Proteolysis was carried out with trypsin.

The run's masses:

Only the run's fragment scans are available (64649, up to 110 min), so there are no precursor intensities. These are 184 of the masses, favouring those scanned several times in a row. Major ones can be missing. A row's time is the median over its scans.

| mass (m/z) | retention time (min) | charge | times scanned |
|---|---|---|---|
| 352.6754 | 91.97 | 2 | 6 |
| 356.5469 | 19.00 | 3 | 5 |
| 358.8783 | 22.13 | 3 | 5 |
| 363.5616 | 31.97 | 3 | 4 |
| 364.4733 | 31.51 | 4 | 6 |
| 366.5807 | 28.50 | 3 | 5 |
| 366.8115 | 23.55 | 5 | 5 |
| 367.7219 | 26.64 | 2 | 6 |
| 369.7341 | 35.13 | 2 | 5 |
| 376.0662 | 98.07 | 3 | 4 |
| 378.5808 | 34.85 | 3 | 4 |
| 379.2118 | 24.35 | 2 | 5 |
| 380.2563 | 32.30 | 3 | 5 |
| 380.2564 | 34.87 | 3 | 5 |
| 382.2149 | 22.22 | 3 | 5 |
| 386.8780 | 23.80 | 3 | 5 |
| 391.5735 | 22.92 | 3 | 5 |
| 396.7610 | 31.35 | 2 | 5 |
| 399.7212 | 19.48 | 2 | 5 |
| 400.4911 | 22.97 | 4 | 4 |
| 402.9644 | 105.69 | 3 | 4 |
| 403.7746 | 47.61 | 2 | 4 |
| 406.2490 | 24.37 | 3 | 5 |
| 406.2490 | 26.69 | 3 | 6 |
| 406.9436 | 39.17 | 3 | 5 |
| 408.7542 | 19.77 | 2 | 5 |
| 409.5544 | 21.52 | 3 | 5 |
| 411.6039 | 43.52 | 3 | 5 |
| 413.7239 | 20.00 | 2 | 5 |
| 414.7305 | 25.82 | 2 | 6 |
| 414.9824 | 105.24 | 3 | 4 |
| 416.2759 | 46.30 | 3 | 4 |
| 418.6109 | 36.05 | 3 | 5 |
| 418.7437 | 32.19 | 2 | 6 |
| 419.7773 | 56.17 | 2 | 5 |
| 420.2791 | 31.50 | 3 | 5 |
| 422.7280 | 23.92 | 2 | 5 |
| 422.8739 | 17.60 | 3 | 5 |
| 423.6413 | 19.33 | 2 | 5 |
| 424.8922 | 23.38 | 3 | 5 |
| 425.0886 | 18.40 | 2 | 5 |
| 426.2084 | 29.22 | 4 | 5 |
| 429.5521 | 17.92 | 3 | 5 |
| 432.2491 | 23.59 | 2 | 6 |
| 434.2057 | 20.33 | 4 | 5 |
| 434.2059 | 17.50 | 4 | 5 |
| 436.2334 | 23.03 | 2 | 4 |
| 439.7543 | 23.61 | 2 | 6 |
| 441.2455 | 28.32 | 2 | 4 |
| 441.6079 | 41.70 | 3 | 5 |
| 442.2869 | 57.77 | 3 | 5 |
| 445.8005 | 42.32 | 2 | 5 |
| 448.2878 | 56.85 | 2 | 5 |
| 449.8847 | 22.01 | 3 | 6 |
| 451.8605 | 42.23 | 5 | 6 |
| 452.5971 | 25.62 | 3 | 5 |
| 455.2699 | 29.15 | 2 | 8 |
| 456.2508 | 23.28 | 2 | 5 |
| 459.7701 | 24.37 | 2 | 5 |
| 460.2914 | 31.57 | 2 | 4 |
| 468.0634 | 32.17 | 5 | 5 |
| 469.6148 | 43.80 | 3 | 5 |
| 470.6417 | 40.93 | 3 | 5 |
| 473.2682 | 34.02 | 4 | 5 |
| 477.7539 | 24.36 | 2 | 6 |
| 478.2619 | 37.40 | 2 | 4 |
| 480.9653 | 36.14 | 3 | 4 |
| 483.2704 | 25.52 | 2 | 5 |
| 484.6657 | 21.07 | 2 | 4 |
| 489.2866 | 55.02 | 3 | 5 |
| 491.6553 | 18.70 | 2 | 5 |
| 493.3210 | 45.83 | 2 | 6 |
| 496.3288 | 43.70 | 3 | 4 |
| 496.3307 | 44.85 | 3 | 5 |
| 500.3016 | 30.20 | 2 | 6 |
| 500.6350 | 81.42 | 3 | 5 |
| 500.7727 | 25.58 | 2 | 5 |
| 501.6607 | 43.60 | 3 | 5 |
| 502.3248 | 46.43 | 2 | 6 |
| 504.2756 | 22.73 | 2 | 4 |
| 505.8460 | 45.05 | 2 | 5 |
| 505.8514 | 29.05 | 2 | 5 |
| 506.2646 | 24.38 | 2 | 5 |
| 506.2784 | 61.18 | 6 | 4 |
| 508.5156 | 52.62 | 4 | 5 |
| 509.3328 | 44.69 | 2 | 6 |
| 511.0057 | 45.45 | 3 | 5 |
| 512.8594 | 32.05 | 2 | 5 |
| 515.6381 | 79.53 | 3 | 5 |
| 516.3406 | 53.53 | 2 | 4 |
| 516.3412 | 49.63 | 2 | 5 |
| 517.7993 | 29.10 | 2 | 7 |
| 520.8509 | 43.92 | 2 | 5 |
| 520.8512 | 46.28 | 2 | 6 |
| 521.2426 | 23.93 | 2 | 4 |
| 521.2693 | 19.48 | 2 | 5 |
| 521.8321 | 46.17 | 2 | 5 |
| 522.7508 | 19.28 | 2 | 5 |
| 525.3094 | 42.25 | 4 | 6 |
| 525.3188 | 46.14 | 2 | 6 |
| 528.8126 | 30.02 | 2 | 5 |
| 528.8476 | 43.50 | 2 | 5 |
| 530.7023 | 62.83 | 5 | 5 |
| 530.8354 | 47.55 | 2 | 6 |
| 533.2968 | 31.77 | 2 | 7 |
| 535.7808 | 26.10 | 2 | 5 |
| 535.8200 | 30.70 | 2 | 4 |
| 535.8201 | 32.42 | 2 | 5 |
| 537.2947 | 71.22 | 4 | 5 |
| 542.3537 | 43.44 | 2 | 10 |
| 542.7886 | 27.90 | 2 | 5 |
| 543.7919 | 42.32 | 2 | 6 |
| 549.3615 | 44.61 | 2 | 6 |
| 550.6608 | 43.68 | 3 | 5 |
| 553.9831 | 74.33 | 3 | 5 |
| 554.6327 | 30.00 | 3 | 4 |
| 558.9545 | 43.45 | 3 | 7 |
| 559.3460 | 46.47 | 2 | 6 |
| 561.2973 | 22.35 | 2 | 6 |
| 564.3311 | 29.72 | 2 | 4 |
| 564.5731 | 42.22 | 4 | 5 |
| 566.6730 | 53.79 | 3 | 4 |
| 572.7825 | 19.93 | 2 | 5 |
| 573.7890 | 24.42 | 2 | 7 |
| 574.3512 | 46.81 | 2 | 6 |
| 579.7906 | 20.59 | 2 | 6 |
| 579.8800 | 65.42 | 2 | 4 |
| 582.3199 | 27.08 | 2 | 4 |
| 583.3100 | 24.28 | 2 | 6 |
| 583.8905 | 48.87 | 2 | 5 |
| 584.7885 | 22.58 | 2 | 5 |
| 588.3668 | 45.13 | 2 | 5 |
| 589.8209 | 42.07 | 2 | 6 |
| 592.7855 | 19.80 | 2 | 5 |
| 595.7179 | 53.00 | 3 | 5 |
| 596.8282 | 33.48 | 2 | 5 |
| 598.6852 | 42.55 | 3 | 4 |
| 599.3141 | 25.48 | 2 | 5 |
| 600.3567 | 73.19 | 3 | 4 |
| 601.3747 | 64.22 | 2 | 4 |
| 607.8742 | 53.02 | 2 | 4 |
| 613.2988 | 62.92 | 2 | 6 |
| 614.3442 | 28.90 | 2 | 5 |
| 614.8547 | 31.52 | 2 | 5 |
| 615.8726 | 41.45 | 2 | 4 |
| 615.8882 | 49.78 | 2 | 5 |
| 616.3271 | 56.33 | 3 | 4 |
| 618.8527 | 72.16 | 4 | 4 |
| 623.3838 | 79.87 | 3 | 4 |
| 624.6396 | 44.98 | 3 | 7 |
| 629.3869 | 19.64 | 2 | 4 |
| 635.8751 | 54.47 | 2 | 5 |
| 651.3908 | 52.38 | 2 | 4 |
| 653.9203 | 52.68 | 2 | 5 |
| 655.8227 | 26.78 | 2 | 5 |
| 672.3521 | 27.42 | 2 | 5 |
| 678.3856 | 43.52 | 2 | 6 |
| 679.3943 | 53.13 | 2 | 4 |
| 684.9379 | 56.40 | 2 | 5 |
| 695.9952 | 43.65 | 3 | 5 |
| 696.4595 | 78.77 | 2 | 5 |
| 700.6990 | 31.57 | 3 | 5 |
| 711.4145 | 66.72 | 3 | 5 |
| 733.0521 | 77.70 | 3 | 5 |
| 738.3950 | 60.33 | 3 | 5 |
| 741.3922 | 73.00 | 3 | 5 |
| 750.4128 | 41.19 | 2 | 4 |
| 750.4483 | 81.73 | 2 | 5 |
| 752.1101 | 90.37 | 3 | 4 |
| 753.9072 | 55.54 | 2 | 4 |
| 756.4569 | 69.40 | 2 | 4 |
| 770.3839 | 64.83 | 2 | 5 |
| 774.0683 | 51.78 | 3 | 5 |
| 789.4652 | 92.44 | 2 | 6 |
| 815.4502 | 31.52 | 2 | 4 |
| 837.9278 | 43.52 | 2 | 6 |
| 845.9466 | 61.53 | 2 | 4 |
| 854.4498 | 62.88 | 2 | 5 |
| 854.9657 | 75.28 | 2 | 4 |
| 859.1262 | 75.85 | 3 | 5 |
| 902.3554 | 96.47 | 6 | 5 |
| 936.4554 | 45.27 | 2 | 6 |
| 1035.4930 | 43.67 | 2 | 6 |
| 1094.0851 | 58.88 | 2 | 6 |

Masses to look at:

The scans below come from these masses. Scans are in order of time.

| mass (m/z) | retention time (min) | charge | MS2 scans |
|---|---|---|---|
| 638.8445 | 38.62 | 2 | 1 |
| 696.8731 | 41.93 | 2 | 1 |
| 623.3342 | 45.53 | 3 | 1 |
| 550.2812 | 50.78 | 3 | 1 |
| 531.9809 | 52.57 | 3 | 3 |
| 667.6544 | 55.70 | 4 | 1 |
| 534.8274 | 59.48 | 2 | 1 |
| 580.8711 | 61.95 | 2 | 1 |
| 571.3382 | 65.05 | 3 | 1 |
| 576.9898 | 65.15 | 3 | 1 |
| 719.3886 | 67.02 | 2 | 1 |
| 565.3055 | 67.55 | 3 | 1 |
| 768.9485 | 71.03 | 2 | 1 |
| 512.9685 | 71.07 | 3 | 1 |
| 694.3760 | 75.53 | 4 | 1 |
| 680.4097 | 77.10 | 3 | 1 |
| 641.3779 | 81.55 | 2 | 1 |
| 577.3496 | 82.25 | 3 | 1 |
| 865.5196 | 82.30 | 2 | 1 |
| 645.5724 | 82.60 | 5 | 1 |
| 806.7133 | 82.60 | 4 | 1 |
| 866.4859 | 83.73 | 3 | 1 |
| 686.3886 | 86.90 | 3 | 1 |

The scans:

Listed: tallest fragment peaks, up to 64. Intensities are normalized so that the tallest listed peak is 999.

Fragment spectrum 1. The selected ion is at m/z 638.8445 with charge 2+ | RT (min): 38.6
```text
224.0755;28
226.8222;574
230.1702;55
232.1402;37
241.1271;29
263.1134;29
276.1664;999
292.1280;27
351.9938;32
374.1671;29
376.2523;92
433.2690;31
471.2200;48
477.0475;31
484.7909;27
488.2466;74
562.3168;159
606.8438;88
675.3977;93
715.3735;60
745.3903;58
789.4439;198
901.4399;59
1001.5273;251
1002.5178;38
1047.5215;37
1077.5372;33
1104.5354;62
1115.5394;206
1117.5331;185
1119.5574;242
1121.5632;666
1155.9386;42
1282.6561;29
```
Explained peaks:
  276.1664 y2
  374.1671 y3-NH3
  376.2523 b1
  433.2690 b2
  471.2200 y4-NH3
  488.2466 y4
  562.3168 b3
  675.3977 b4
  715.3735 y6
  789.4439 b5
  901.4399 y8
  1001.5273 b7
Putative peptide: [TMTpro]-AGQ[Deamidated]LNPDTR 50%; else [TMTpro]-AGQ[Deamidated]INPDTR 50%
Leucine and isoleucine cannot be told apart here.

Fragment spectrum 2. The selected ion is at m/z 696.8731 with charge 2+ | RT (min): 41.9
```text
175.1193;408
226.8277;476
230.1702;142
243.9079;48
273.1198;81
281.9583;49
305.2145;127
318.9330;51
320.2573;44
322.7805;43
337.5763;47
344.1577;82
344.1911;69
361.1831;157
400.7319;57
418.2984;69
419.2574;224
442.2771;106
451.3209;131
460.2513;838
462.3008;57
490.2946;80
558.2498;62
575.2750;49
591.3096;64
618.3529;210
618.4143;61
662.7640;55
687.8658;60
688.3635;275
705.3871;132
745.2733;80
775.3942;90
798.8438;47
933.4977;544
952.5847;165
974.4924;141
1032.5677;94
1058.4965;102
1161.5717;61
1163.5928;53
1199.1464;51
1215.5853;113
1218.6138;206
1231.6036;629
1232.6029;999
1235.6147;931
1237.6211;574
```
Explained peaks:
  175.1193 y1
  273.1198 y2-NH3
  305.2145 intact tag
  344.1577 y3-NH3
  361.1831 y3
  419.2574 b1
  460.2513 y4
  462.3008 a2
  490.2946 b2
  558.2498 y5-NH3
  575.2750 y5
  618.3529 b3
  687.8658 prec-H2O(2+)
  688.3635 y6
  705.3871 b4
  775.3942 y7
  933.4977 b6
  974.4924 y9
  1032.5677 b7
Putative peptide: [TMTpro]-NAQSLDVADR 99%

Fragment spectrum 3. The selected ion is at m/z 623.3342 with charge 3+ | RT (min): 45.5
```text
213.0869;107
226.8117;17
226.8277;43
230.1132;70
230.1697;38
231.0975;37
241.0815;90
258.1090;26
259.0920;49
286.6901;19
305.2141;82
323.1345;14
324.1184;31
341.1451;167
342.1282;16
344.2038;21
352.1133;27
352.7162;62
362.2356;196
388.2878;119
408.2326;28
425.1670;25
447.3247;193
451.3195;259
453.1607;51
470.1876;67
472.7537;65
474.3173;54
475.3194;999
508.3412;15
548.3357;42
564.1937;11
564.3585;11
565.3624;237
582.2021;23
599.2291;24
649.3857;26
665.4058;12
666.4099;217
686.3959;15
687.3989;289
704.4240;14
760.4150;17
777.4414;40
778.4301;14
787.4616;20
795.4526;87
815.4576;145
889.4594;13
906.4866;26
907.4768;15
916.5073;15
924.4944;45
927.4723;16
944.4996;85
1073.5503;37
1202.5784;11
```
Explained peaks:
  213.0869 int PD
  230.1132 int QE-CO
  231.0975 int ET
  241.0815 int EE-H2O
  258.1090 int QE
  259.0920 int EE
  305.2141 intact tag
  341.1451 int PDQ
  362.2356 b1
  447.3247 a2
  451.3195 y1
  470.1876 int PDQE
  475.3194 b2
  548.3357 y2-NH3
  565.3624 y2
  599.2291 int PDQEE
  649.3857 y3-NH3
  666.4099 y3
  687.3989 b4
  777.4414 y4-H2O
  778.4301 y4-NH3
  787.4616 a5
  795.4526 y4
  815.4576 b5
  906.4866 y5-H2O
  907.4768 y5-NH3
  916.5073 a6
  924.4944 y5
  927.4723 b6-NH3
  944.4996 b6
  1073.5503 b7
  1202.5784 b8
Putative peptide: [TMTpro]-GIPDQEEETNK[TMTpro] 99%

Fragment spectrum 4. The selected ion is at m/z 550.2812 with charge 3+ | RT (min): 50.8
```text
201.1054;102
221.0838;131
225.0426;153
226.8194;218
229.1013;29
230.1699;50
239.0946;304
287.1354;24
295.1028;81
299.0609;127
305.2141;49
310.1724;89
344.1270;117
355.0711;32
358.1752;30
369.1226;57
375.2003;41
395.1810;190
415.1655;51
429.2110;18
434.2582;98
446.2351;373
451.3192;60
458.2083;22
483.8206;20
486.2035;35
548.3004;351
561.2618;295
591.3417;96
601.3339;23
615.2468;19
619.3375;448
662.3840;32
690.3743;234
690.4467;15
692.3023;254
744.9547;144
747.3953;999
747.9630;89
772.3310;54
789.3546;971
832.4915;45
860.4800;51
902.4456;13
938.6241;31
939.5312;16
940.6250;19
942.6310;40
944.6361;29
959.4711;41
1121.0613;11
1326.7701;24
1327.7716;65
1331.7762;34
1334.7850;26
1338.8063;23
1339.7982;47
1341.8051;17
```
Explained peaks:
  201.1054 int PM-CO
  229.1013 int PM
  287.1354 y2-NH3
  305.2141 intact tag
  344.1270 int PMD
  358.1752 y3-NH3
  375.2003 y3
  395.1810 y7(2+)
  415.1655 int PMDA
  429.2110 y4-NH3
  434.2582 b1
  446.2351 y4
  486.2035 int PMDAA
  548.3004 b2
  561.2618 y5
  591.3417 a3
  601.3339 b3-H2O
  615.2468 int PMDAAE
  619.3375 b3
  662.3840 a4
  690.3743 b4
  692.3023 y6
  747.3953 b5
  772.3310 y7-NH3
  789.3546 y7
  860.4800 b6
  902.4456 y8
  939.5312 b7-H2O
  959.4711 y9
Putative peptide: [TMTpro]-ENAAGIPMDAAER 99%

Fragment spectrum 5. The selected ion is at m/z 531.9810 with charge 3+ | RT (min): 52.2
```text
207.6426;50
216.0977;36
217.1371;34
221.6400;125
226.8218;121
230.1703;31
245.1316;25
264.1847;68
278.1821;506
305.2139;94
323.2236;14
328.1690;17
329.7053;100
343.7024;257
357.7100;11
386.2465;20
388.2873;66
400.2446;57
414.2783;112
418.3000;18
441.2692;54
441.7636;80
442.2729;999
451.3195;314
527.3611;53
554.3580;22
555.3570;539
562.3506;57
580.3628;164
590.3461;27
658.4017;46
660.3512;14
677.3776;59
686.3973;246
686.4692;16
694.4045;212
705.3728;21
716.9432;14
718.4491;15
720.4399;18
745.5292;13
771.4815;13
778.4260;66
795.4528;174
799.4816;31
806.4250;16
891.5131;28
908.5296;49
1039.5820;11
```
Explained peaks:
  216.0977 int TN
  217.1371 int LM-CO
  221.6400 b1(2+)
  245.1316 int LM
  278.1821 b2(2+)
  305.2139 intact tag
  343.7024 b3(2+)
  400.2446 b4(2+)
  414.2783 a1
  441.7636 b5-H2O(2+)
  442.2729 b1
  451.3195 y1
  527.3611 a2
  555.3570 b2
  562.3506 y2-H2O
  580.3628 y2
  658.4017 a3
  677.3776 y3-NH3
  686.3973 b3
  694.4045 y3
  771.4815 a4
  778.4260 y4-NH3
  795.4528 y4
  799.4816 b4
  891.5131 y5-NH3
  908.5296 y5
  1039.5820 y6
Putative peptide: [TMTpro]-HLMLTNEK[TMTpro] 99%

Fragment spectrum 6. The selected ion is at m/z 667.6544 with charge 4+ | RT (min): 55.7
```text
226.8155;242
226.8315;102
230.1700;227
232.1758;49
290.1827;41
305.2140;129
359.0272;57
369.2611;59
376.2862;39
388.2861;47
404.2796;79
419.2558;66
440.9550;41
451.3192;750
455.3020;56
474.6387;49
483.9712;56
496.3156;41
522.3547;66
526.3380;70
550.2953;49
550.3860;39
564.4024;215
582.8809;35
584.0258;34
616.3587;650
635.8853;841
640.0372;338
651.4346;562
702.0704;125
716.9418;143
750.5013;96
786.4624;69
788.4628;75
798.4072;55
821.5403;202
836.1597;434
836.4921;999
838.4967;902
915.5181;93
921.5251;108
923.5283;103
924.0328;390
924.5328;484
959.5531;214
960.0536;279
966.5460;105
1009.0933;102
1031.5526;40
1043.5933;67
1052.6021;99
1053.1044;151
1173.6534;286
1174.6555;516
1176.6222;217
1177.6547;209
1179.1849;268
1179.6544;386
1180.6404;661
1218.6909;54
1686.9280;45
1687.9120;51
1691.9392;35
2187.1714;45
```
Explained peaks:
  305.2140 intact tag
  369.2611 b1(2+)
  440.9550 b7(3+)
  451.3192 y1
  455.3020 b3(2+)
  483.9712 b8(3+)
  526.3380 b5(2+)
  564.4024 y2
  582.8809 b6(2+)
  616.3587 b13(3+)
  640.0372 b14(3+)
  651.4346 y3
  702.0704 b16(3+)
  716.9418 b8-NH3(2+)
  750.5013 y4
  821.5403 y5
  915.5181 y16(2+)
  924.0328 b13(2+)
  924.5328 b13(2+)+i
  959.5531 b14(2+)
  960.0536 b14(2+)+i
  1009.0933 b15(2+)
  1043.5933 b16-H2O(2+)
  1052.6021 b16(2+)
  1053.1044 b16(2+)+i
  1218.6909 y10
Putative peptide: [TMTpro]-K[TMTpro]TAAAIREPGGADAVSLK[TMTpro] 99%

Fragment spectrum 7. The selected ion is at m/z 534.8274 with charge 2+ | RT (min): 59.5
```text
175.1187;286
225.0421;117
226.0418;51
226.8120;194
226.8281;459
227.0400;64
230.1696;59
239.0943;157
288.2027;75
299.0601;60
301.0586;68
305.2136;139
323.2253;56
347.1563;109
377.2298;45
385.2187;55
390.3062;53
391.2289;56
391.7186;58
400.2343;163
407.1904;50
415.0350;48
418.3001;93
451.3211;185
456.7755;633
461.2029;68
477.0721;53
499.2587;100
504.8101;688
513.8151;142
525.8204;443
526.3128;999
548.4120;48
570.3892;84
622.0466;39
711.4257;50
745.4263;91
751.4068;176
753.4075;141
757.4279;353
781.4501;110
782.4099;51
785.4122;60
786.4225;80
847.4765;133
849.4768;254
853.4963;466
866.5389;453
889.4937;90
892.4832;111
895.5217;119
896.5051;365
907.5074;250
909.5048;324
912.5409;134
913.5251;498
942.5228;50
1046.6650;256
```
Explained peaks: none
Putative peptide: unassigned

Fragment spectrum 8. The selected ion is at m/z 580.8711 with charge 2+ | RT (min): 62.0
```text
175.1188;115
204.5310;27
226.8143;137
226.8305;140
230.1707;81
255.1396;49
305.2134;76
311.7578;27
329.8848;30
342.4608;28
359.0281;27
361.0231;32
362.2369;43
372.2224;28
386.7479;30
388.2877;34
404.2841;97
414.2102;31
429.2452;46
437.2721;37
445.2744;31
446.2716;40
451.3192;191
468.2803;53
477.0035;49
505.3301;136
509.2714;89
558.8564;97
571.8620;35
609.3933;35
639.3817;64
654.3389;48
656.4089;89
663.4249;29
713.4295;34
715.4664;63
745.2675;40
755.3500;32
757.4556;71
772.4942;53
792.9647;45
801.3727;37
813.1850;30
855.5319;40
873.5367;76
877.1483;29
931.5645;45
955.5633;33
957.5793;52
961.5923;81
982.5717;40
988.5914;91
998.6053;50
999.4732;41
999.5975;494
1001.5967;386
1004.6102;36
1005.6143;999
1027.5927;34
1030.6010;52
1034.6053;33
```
Explained peaks:
  175.1188 y1
  305.2134 intact tag
  372.2224 y3-NH3
  404.2841 b1
  429.2452 y4-NH3
  446.2716 y4
  505.3301 b2
  571.8620 prec-H2O(2+)
  639.3817 y6-NH3
  656.4089 y6
  715.4664 b4
  757.4556 y7
  772.4942 b5
  855.5319 b6-H2O
  873.5367 b6
Putative peptide: [TMTpro]-VTPLGTLR 99%

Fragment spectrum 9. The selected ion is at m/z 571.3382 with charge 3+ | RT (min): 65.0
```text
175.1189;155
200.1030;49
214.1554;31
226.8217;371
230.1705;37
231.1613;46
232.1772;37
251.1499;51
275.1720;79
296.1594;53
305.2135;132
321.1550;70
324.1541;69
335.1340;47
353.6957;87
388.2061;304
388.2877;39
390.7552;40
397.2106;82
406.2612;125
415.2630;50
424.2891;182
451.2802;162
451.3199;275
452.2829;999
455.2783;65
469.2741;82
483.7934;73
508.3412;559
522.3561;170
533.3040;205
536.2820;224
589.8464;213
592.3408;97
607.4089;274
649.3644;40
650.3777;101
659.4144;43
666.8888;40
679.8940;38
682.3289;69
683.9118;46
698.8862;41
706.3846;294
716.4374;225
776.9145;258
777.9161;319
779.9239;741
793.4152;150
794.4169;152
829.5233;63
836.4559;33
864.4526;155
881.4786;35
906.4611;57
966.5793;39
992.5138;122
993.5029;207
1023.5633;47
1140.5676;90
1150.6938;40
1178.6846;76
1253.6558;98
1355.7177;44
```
Explained peaks:
  305.2135 intact tag
  406.2612 b1
  451.3199 y1
  508.3412 y2
  592.3408 b2
  607.4089 y3
  706.3846 b3
  793.4152 b4
  794.4169 b4+i
  836.4559 a5
  864.4526 b5
  992.5138 b6
Putative peptide: [TMTpro]-TWNSAQLVGK[TMTpro] 99%
Probable co-eluting peptide: [TMTpro]-FPPEPNGYLHLGHAK[TMTpro]/4 at m/z 572.07, with y2 522.3561, y3 659.4144, y4 716.4374, y5 829.5233, y6 966.5793

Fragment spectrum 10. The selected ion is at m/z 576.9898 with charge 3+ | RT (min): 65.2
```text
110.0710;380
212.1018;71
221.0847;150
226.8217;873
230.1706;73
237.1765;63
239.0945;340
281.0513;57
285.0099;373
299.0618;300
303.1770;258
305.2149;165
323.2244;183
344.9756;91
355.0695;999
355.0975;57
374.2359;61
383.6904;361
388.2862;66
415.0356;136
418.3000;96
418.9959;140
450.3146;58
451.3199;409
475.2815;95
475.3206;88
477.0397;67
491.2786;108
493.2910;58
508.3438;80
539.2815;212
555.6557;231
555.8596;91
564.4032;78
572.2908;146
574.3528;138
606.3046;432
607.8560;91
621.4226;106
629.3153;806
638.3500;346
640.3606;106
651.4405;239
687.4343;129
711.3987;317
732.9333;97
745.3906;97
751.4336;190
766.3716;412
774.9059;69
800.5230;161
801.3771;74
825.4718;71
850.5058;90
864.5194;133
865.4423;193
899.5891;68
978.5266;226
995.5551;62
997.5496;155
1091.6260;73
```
Explained peaks:
  110.0710 immonium H
  212.1018 int GGP
  305.2149 intact tag
  383.6904 y7(2+)
  475.2815 b2-CH4SO
  539.2815 b2
  555.6557 prec-CH4SO(3+)
  572.2908 y5
  574.3528 b3-CH4SO
  629.3153 y6
  638.3500 b3
  687.4343 b4-CH4SO
  751.4336 b4
  766.3716 y7
  800.5230 b5-CH4SO
  864.5194 b5
  865.4423 y8
  899.5891 b6-CH4SO
  978.5266 y9
Putative peptide: [TMTpro]-SM[Oxidation]VLLVHGGPWGR 99%

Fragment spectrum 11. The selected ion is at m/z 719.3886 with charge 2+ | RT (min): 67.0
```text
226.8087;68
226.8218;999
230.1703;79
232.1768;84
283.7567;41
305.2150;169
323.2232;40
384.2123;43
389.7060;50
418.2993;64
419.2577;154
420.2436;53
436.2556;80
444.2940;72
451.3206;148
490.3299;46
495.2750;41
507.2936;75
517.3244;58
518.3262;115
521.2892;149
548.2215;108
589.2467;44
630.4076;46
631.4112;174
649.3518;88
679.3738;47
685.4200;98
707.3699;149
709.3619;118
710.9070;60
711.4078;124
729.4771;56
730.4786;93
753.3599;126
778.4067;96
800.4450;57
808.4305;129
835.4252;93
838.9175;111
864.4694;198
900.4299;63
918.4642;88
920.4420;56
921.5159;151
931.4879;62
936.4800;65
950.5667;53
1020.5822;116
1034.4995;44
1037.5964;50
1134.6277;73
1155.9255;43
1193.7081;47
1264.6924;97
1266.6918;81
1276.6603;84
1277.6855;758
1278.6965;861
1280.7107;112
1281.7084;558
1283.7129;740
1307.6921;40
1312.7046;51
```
Explained peaks:
  305.2150 intact tag
  436.2556 b1
  451.3206 y1
  507.2936 b2
  685.4200 y3
  753.3599 b4
  800.4450 y4
  900.4299 b5
  931.4879 y5
Putative peptide: [TMTpro]-MAMDFSK[TMTpro] 90%
Probable co-eluting peptide: [TMTpro]-NVLVGYSLGGR/2 at m/z 719.92, with b2 518.3262, b3 631.4112, y7 709.3619, b4 730.4786, y8 808.4305, y9 921.5159, b6 950.5667, y10 1020.5822, b7 1037.5964

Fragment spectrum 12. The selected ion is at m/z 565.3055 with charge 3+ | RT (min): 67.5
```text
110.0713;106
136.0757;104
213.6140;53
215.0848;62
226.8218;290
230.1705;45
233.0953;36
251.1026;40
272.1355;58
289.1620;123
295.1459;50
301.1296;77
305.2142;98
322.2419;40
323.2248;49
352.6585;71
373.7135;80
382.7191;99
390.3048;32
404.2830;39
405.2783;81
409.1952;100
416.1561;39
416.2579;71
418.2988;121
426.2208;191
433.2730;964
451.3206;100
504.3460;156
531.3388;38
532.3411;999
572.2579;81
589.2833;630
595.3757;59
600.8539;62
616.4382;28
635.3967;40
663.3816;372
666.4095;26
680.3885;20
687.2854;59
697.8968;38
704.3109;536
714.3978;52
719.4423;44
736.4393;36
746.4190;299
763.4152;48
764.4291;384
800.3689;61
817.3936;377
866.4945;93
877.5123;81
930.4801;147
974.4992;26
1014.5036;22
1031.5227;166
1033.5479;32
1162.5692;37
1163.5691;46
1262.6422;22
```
Explained peaks:
  110.0713 immonium H
  136.0757 immonium Y
  213.6140 y3(2+)
  215.0848 int MT-H2O
  233.0953 int MT
  272.1355 y2-NH3
  289.1620 y2
  295.1459 y4(2+)
  301.1296 int YH
  305.2142 intact tag
  352.6585 y5(2+)
  405.2783 a1
  416.1561 int DYH
  426.2208 y3
  433.2730 b1
  504.3460 a2
  532.3411 b2
  572.2579 y4-NH3
  589.2833 y4
  663.3816 b3
  687.2854 y5-NH3
  704.3109 y5
  736.4393 a4
  746.4190 b4-H2O
  764.4291 b4
  800.3689 y6-NH3
  817.3936 y6
  877.5123 b5
  930.4801 y7
  1014.5036 y8-NH3
  1031.5227 y8
  1162.5692 y9
  1163.5691 y9+i
Putative peptide: [TMTpro]-QVMTLLDYHNR 99%

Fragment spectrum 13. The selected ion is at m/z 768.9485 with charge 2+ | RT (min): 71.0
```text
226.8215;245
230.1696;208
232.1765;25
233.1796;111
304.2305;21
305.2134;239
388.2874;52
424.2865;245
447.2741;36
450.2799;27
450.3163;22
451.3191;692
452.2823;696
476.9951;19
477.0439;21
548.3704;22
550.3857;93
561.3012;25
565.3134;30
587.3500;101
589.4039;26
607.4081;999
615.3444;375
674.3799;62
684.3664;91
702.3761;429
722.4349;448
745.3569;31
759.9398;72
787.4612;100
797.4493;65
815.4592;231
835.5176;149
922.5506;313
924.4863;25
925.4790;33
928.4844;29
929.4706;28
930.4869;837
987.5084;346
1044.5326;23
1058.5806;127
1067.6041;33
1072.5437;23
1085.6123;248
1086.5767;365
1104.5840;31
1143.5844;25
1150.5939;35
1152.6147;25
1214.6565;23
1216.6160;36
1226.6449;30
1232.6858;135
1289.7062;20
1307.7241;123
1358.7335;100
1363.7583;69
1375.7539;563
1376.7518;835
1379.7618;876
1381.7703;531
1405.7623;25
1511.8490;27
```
Explained peaks:
  305.2134 intact tag
  424.2865 a1
  451.3191 y1
  452.2823 b1
  550.3857 y2
  587.3500 a2
  607.4081 y3
  615.3444 b2
  674.3799 a3
  684.3664 b3-H2O
  702.3761 b3
  722.4349 y4
  759.9398 prec-H2O(2+)
  787.4612 a4
  797.4493 b4-H2O
  815.4592 b4
  835.5176 y5
  922.5506 y6
  930.4869 b5
  987.5084 b6
  1058.5806 a7
  1067.6041 y7-H2O
  1085.6123 y7
  1086.5767 b7
Putative peptide: [TMTpro]-FYSIDGVK[TMTpro] 99%

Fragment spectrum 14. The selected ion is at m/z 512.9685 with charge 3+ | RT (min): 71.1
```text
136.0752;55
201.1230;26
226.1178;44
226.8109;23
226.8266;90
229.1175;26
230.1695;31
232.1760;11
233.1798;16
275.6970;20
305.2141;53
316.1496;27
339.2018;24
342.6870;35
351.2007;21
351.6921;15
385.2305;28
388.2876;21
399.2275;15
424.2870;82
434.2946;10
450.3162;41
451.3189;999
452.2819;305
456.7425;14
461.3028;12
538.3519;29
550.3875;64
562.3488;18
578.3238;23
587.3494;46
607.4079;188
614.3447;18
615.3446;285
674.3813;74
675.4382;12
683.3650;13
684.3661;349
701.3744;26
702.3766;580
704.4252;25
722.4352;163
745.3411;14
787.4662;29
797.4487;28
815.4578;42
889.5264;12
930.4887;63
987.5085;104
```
Same neutral mass as scan 13, in a different charge state and at about the same time. Recurring here: scan 13's b3, b4, b5, b6, y1, y2, y3 and y4.
Explained peaks:
  136.0752 immonium Y
  201.1230 int SI
  229.1175 int ID
  275.6970 y2(2+)
  305.2141 intact tag
  316.1496 int SID
  424.2870 a1
  434.2946 y1-NH3
  451.3189 y1
  452.2819 b1
  550.3875 y2
  587.3494 a2
  607.4079 y3
  615.3446 b2
  674.3813 a3
  684.3661 b3-H2O
  702.3766 b3
  704.4252 y4-H2O
  722.4352 y4
  787.4662 a4
  797.4487 b4-H2O
  815.4578 b4
  930.4887 b5
  987.5085 b6
Putative peptide: [TMTpro]-FYSIDGVK[TMTpro] 99%

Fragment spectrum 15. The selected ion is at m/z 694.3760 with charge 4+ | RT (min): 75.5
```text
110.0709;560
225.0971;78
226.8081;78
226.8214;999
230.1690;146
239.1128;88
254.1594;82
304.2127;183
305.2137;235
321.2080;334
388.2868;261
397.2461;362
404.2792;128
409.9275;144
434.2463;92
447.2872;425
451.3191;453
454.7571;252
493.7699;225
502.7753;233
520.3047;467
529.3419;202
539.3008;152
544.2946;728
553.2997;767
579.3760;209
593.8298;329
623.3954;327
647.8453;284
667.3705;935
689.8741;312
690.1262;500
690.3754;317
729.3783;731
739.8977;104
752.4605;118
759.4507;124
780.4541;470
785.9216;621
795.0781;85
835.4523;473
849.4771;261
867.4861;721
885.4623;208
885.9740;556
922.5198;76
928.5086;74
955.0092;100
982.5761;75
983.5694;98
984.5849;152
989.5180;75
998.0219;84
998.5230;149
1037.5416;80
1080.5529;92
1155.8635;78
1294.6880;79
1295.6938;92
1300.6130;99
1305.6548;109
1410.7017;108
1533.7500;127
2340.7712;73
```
Explained peaks:
  110.0709 immonium H
  225.0971 int SH
  239.1128 int HT
  304.2127 y2(2+)
  305.2137 intact tag
  397.2461 y4(2+)
  451.3191 y1
  454.7571 y5(2+)
  493.7699 b7-H2O(2+)
  502.7753 b7(2+)
  520.3047 b3
  544.2946 b8-H2O(2+)
  553.2997 b8(2+)
  593.8298 b9-H2O(2+)
  647.8453 y9(2+)
  667.3705 b4
  689.8741 prec-H2O(4+)
  690.1262 prec-NH3(4+)
  690.3754 prec-NH3(4+)+i
  729.3783 y10(2+)
  752.4605 a5
  780.4541 b5
  785.9216 y11(2+)
  835.4523 y12(2+)
  849.4771 b6-H2O
  867.4861 b6
  885.9740 y13(2+)
  989.5180 y15-NH3(2+)
  998.0219 y15(2+)
  998.5230 y15(2+)+i
  1080.5529 y7
  1294.6880 y9
  1295.6938 y9+i
Putative peptide: [TMTpro]-SGAFISHTVLYTLGDDADRK[TMTpro] 99%

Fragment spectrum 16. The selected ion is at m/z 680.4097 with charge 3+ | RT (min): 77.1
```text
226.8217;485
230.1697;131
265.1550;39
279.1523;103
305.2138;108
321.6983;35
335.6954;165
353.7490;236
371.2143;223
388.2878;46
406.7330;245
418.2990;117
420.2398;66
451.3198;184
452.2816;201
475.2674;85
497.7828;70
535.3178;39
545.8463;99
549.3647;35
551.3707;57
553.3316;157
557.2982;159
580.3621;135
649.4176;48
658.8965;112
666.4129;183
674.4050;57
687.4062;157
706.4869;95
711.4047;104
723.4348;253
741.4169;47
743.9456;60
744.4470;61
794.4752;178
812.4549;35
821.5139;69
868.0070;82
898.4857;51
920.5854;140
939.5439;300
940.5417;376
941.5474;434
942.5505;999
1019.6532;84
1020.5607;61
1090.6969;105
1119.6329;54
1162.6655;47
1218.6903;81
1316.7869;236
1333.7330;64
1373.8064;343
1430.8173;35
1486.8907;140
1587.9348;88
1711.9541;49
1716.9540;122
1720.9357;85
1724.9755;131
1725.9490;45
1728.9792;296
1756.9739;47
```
Explained peaks:
  305.2138 intact tag
  353.7490 y3(2+)
  452.2816 b1
  535.3178 b2-H2O
  545.8463 y7(2+)
  553.3316 b2
  658.8965 y9(2+)
  666.4129 b3
  674.4050 prec-H2O(3+)
  687.4062 y10(2+)
  706.4869 y3
  723.4348 b4
  743.9456 y11(2+)
  744.4470 y11(2+)+i
  794.4752 y12(2+)
  821.5139 y4
  920.5854 y5
  1019.6532 y6
  1020.5607 b7
  1090.6969 y7
  1119.6329 b8
  1218.6903 b9
  1316.7869 y9
  1333.7330 b10
  1373.8064 y10
  1486.8907 y11
  1587.9348 y12
Putative peptide: [TMTpro]-FTLGPEAVVDK[TMTpro]VR 99%

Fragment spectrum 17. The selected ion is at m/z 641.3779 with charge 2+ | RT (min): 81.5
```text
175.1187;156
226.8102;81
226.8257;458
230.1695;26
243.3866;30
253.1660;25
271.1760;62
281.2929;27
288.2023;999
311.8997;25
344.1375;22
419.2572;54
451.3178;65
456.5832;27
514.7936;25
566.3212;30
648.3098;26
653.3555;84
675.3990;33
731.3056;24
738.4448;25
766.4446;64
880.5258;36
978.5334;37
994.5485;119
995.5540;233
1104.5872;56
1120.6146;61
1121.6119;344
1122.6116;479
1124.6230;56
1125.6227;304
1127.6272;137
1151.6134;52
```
Explained peaks:
  175.1187 y1
  271.1760 y2-NH3
  288.2023 y2
  419.2572 b1
  566.3212 b2
  653.3555 b3
  738.4448 a4
  766.4446 b4
  994.5485 b6
Putative peptide: [TMTpro]-NFSILDLR 98%

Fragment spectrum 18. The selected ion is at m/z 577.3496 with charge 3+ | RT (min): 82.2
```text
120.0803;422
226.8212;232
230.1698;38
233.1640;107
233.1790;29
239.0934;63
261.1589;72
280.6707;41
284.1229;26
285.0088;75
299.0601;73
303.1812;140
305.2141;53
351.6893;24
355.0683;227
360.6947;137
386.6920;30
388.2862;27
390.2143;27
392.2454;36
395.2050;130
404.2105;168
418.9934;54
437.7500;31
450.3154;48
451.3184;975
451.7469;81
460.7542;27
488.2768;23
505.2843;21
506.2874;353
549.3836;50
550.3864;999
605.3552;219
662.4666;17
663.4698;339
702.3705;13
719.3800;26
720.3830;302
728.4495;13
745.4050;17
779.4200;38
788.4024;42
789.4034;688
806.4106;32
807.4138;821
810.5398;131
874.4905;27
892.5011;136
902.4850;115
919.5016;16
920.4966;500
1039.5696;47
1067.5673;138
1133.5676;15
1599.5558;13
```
Explained peaks:
  120.0803 immonium F
  233.1640 int LF-CO
  261.1589 int LF
  305.2141 intact tag
  392.2454 b1
  451.3184 y1
  488.2768 b2-H2O
  506.2874 b2
  550.3864 y2
  605.3552 b3
  663.4698 y3
  702.3705 b4-H2O
  720.3830 b4
  779.4200 a5
  789.4034 b5-H2O
  807.4138 b5
  810.5398 y4
  892.5011 a6
  902.4850 b6-H2O
  920.4966 b6
  1039.5696 a7
  1067.5673 b7
Putative peptide: [TMTpro]-SNVDSLFLVK[TMTpro] 99%

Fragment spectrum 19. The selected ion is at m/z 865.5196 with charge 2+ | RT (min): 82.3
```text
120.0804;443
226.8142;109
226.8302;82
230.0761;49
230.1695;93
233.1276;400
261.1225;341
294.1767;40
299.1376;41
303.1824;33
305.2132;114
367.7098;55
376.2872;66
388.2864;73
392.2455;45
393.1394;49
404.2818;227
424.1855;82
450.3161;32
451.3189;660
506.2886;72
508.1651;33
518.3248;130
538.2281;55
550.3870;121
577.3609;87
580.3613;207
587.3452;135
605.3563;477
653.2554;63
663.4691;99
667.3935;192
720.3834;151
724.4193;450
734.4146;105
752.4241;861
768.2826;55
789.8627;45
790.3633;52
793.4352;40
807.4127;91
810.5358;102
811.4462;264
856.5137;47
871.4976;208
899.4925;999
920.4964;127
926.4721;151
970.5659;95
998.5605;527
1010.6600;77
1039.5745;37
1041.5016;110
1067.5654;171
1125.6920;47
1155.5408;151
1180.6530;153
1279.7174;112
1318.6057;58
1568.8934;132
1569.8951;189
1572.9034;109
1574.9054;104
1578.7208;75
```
The same neutral mass as scan 18, at another charge and at about the same time. Recurring here: that scan's b4, b5, b6, b7, y1, y2, y3 and y4.
Explained peaks:
  120.0804 immonium F
  305.2132 intact tag
  392.2455 b1
  451.3189 y1
  506.2886 b2
  550.3870 y2
  577.3609 a3
  587.3452 b3-H2O
  605.3563 b3
  663.4691 y3
  720.3834 b4
  807.4127 b5
  810.5358 y4
  856.5137 prec-H2O(2+)
  920.4964 b6
  1010.6600 y6
  1039.5745 a7
  1067.5654 b7
  1180.6530 b8
  1279.7174 b9
Putative peptide: [TMTpro]-SNVDSLFLVK[TMTpro] 99%

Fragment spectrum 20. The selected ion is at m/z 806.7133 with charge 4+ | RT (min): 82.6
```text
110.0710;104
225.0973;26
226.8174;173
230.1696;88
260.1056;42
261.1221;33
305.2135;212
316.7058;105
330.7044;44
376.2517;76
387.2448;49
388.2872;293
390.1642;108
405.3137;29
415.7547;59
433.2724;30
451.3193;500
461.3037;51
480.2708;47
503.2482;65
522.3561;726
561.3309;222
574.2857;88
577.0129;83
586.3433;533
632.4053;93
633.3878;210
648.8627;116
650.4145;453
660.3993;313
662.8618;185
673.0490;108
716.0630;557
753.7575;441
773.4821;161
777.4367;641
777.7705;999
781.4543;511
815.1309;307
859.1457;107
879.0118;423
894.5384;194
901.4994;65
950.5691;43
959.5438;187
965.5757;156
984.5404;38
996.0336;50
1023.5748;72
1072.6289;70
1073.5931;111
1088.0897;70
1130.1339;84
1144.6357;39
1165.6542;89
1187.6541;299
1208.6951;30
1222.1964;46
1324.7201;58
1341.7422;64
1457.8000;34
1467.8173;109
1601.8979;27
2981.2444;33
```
Explained peaks:
  110.0710 immonium H
  260.1056 int MQ
  261.1221 int PY
  305.2135 intact tag
  376.2517 b1
  390.1642 int PYE
  433.2724 b2
  451.3193 y1
  503.2482 int PYEI
  522.3561 y2
  561.3309 b3
  574.2857 int PYEIA
  586.3433 b11(3+)
  632.4053 y3-H2O
  633.3878 y3-NH3
  650.4145 y3
  660.3993 b4
  662.8618 b10(2+)
  673.0490 b13(3+)
  716.0630 b14(3+)
  753.7575 b15(3+)
  773.4821 b5
  777.4367 b16(3+)
  777.7705 b16(3+)+i
  781.4543 y4
  815.1309 b17(3+)
  879.0118 b11(2+)
  894.5384 y5
  901.4994 b19(3+)
  950.5691 y11(2+)
  959.5438 b7
  965.5757 y6
  1072.6289 b8
  1073.5931 b14(2+)
  1130.1339 b15(2+)
  1165.6542 b16(2+)
  1187.6541 b9
  1222.1964 b17(2+)
  1324.7201 b10
  1467.8173 y10
Putative peptide: [TMTpro]-AGQVLGELDHK[TMTpro]PYEIALMQAK[TMTpro] 99%

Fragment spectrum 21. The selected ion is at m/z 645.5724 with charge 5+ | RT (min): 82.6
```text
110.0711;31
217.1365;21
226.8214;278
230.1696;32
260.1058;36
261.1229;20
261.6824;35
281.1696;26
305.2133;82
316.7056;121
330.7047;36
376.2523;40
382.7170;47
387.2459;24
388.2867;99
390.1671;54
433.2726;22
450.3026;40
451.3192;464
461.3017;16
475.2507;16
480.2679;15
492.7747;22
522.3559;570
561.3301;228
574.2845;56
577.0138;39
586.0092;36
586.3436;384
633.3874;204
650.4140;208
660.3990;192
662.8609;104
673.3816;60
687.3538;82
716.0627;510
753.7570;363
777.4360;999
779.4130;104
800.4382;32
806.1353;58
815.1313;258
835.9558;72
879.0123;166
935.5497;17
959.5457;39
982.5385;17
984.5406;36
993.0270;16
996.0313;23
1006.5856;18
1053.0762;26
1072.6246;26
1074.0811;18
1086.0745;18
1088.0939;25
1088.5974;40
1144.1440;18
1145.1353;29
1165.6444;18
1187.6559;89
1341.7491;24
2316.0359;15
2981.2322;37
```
The same neutral mass as scan 20, in a different charge state and at about the same time. Shared peaks include that scan's b14(3+), b15(3+), b16(2+), b16(3+), b17(3+), y1, y2 and y3.
Explained peaks:
  110.0711 immonium H
  260.1058 int MQ
  261.1229 int PY
  261.6824 y2(2+)
  305.2133 intact tag
  376.2523 b1
  382.7170 y4-NH3(2+)
  390.1671 int PYE
  433.2726 b2
  451.3192 y1
  522.3559 y2
  561.3301 b3
  574.2845 int PYEIA
  586.3436 b11(3+)
  633.3874 y3-NH3
  650.4140 y3
  660.3990 b4
  662.8609 b10(2+)
  716.0627 b14(3+)
  753.7570 b15(3+)
  777.4360 b16(3+)
  815.1313 b17(3+)
  879.0123 b11(2+)
  959.5457 b7
  1072.6246 b8
  1165.6444 b16(2+)
  1187.6559 b9
Putative peptide: [TMTpro]-AGQVLGELDHK[TMTpro]PYEIALMQAK[TMTpro] 99%

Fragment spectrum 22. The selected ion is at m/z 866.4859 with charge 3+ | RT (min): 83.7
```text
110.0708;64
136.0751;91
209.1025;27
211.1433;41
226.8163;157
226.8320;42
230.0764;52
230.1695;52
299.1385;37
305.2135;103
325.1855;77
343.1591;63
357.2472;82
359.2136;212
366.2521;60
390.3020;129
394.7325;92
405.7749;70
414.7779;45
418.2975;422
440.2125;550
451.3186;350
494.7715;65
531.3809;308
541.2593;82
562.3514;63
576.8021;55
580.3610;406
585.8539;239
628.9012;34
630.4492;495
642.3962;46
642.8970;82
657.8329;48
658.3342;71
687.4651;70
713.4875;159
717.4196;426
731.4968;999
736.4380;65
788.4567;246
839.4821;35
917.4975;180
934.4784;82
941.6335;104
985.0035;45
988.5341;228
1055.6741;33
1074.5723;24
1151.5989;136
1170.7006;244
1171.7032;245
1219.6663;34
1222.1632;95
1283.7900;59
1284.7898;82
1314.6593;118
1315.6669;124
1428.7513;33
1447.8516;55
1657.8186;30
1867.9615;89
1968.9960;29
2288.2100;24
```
Explained peaks:
  110.0708 immonium H
  136.0751 immonium Y
  209.1025 int AH
  211.1433 int PI
  230.0764 int ND
  305.2135 intact tag
  325.1855 int PIN
  343.1591 int IND
  359.2136 y3(2+)
  390.3020 a1
  394.7325 y4(2+)
  418.2975 b1
  440.2125 int PIND
  451.3186 y1
  494.7715 y6(2+)
  531.3809 b2
  562.3514 y2-H2O
  580.3610 y2
  630.4492 b3
  657.8329 y8(2+)
  658.3342 y8(2+)+i
  713.4875 b4-H2O
  717.4196 y3
  731.4968 b4
  788.4567 y4
  917.4975 y5
  941.6335 b6
  988.5341 y6
  1055.6741 b7
  1151.5989 y7
  1170.7006 b8
  1171.7032 b8+i
  1283.7900 b9
  1284.7898 b9+i
  1314.6593 y8
  1315.6669 y8+i
Putative peptide: [TMTpro]-IIVTPINDIYYAEAHEK[TMTpro] 99%

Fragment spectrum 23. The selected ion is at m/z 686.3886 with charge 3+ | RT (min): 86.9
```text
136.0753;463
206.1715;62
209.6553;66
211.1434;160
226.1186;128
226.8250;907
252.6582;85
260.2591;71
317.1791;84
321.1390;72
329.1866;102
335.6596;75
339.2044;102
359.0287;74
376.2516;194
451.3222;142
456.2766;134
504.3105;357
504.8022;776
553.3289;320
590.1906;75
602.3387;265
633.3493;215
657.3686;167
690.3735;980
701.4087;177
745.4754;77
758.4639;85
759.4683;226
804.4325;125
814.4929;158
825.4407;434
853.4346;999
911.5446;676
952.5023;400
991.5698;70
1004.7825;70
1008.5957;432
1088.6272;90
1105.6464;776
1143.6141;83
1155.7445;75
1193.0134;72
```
Explained peaks:
  136.0753 immonium Y
  211.1434 int PL
  376.2516 b1
  456.2766 y8(2+)
  504.3105 b2
  504.8022 y9(2+)
  553.3289 y10(2+)
  602.3387 y5
  633.3493 b3
  690.3735 b4
  701.4087 y6
  814.4929 y7
  825.4407 a5
  853.4346 b5
  911.5446 y8
  952.5023 b6
  991.5698 y9-NH3
  1008.5957 y9
  1088.6272 y10-NH3
  1105.6464 y10
Putative peptide: [TMTpro]-AQEGYVPPPLVGIWAR 99%

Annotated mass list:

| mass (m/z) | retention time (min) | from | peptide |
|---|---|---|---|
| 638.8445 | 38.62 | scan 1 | [TMTpro]-AGQ[Deamidated]LNPDTR (I or L uncertain) |
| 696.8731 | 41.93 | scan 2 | [TMTpro]-NAQSLDVADR |
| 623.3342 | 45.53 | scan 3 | [TMTpro]-GIPDQEEETNK[TMTpro] |
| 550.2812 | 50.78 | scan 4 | [TMTpro]-ENAAGIPMDAAER |
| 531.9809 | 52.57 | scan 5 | [TMTpro]-HLMLTNEK[TMTpro] |
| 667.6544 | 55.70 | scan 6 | [TMTpro]-K[TMTpro]TAAAIREPGGADAVSLK[TMTpro] |
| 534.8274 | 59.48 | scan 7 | unknown |
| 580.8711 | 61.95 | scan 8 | [TMTpro]-VTPLGTLR |
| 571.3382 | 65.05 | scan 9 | [TMTpro]-TWNSAQLVGK[TMTpro] |
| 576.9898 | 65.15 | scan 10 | [TMTpro]-SM[Oxidation]VLLVHGGPWGR |
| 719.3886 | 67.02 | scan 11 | [TMTpro]-MAMDFSK[TMTpro] |
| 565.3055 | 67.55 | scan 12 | [TMTpro]-QVMTLLDYHNR |
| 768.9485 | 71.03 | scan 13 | [TMTpro]-FYSIDGVK[TMTpro] |
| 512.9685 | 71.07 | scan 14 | [TMTpro]-FYSIDGVK[TMTpro] |
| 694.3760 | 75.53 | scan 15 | [TMTpro]-SGAFISHTVLYTLGDDADRK[TMTpro] |
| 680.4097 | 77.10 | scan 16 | [TMTpro]-FTLGPEAVVDK[TMTpro]VR |
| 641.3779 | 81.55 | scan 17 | [TMTpro]-NFSILDLR |
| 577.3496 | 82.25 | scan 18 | [TMTpro]-SNVDSLFLVK[TMTpro] |
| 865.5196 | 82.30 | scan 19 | [TMTpro]-SNVDSLFLVK[TMTpro] |
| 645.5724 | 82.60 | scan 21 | [TMTpro]-AGQVLGELDHK[TMTpro]PYEIALMQAK[TMTpro] |
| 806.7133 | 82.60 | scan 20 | [TMTpro]-AGQVLGELDHK[TMTpro]PYEIALMQAK[TMTpro] |
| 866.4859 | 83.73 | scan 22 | [TMTpro]-IIVTPINDIYYAEAHEK[TMTpro] |
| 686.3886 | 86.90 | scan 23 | [TMTpro]-AQEGYVPPPLVGIWAR |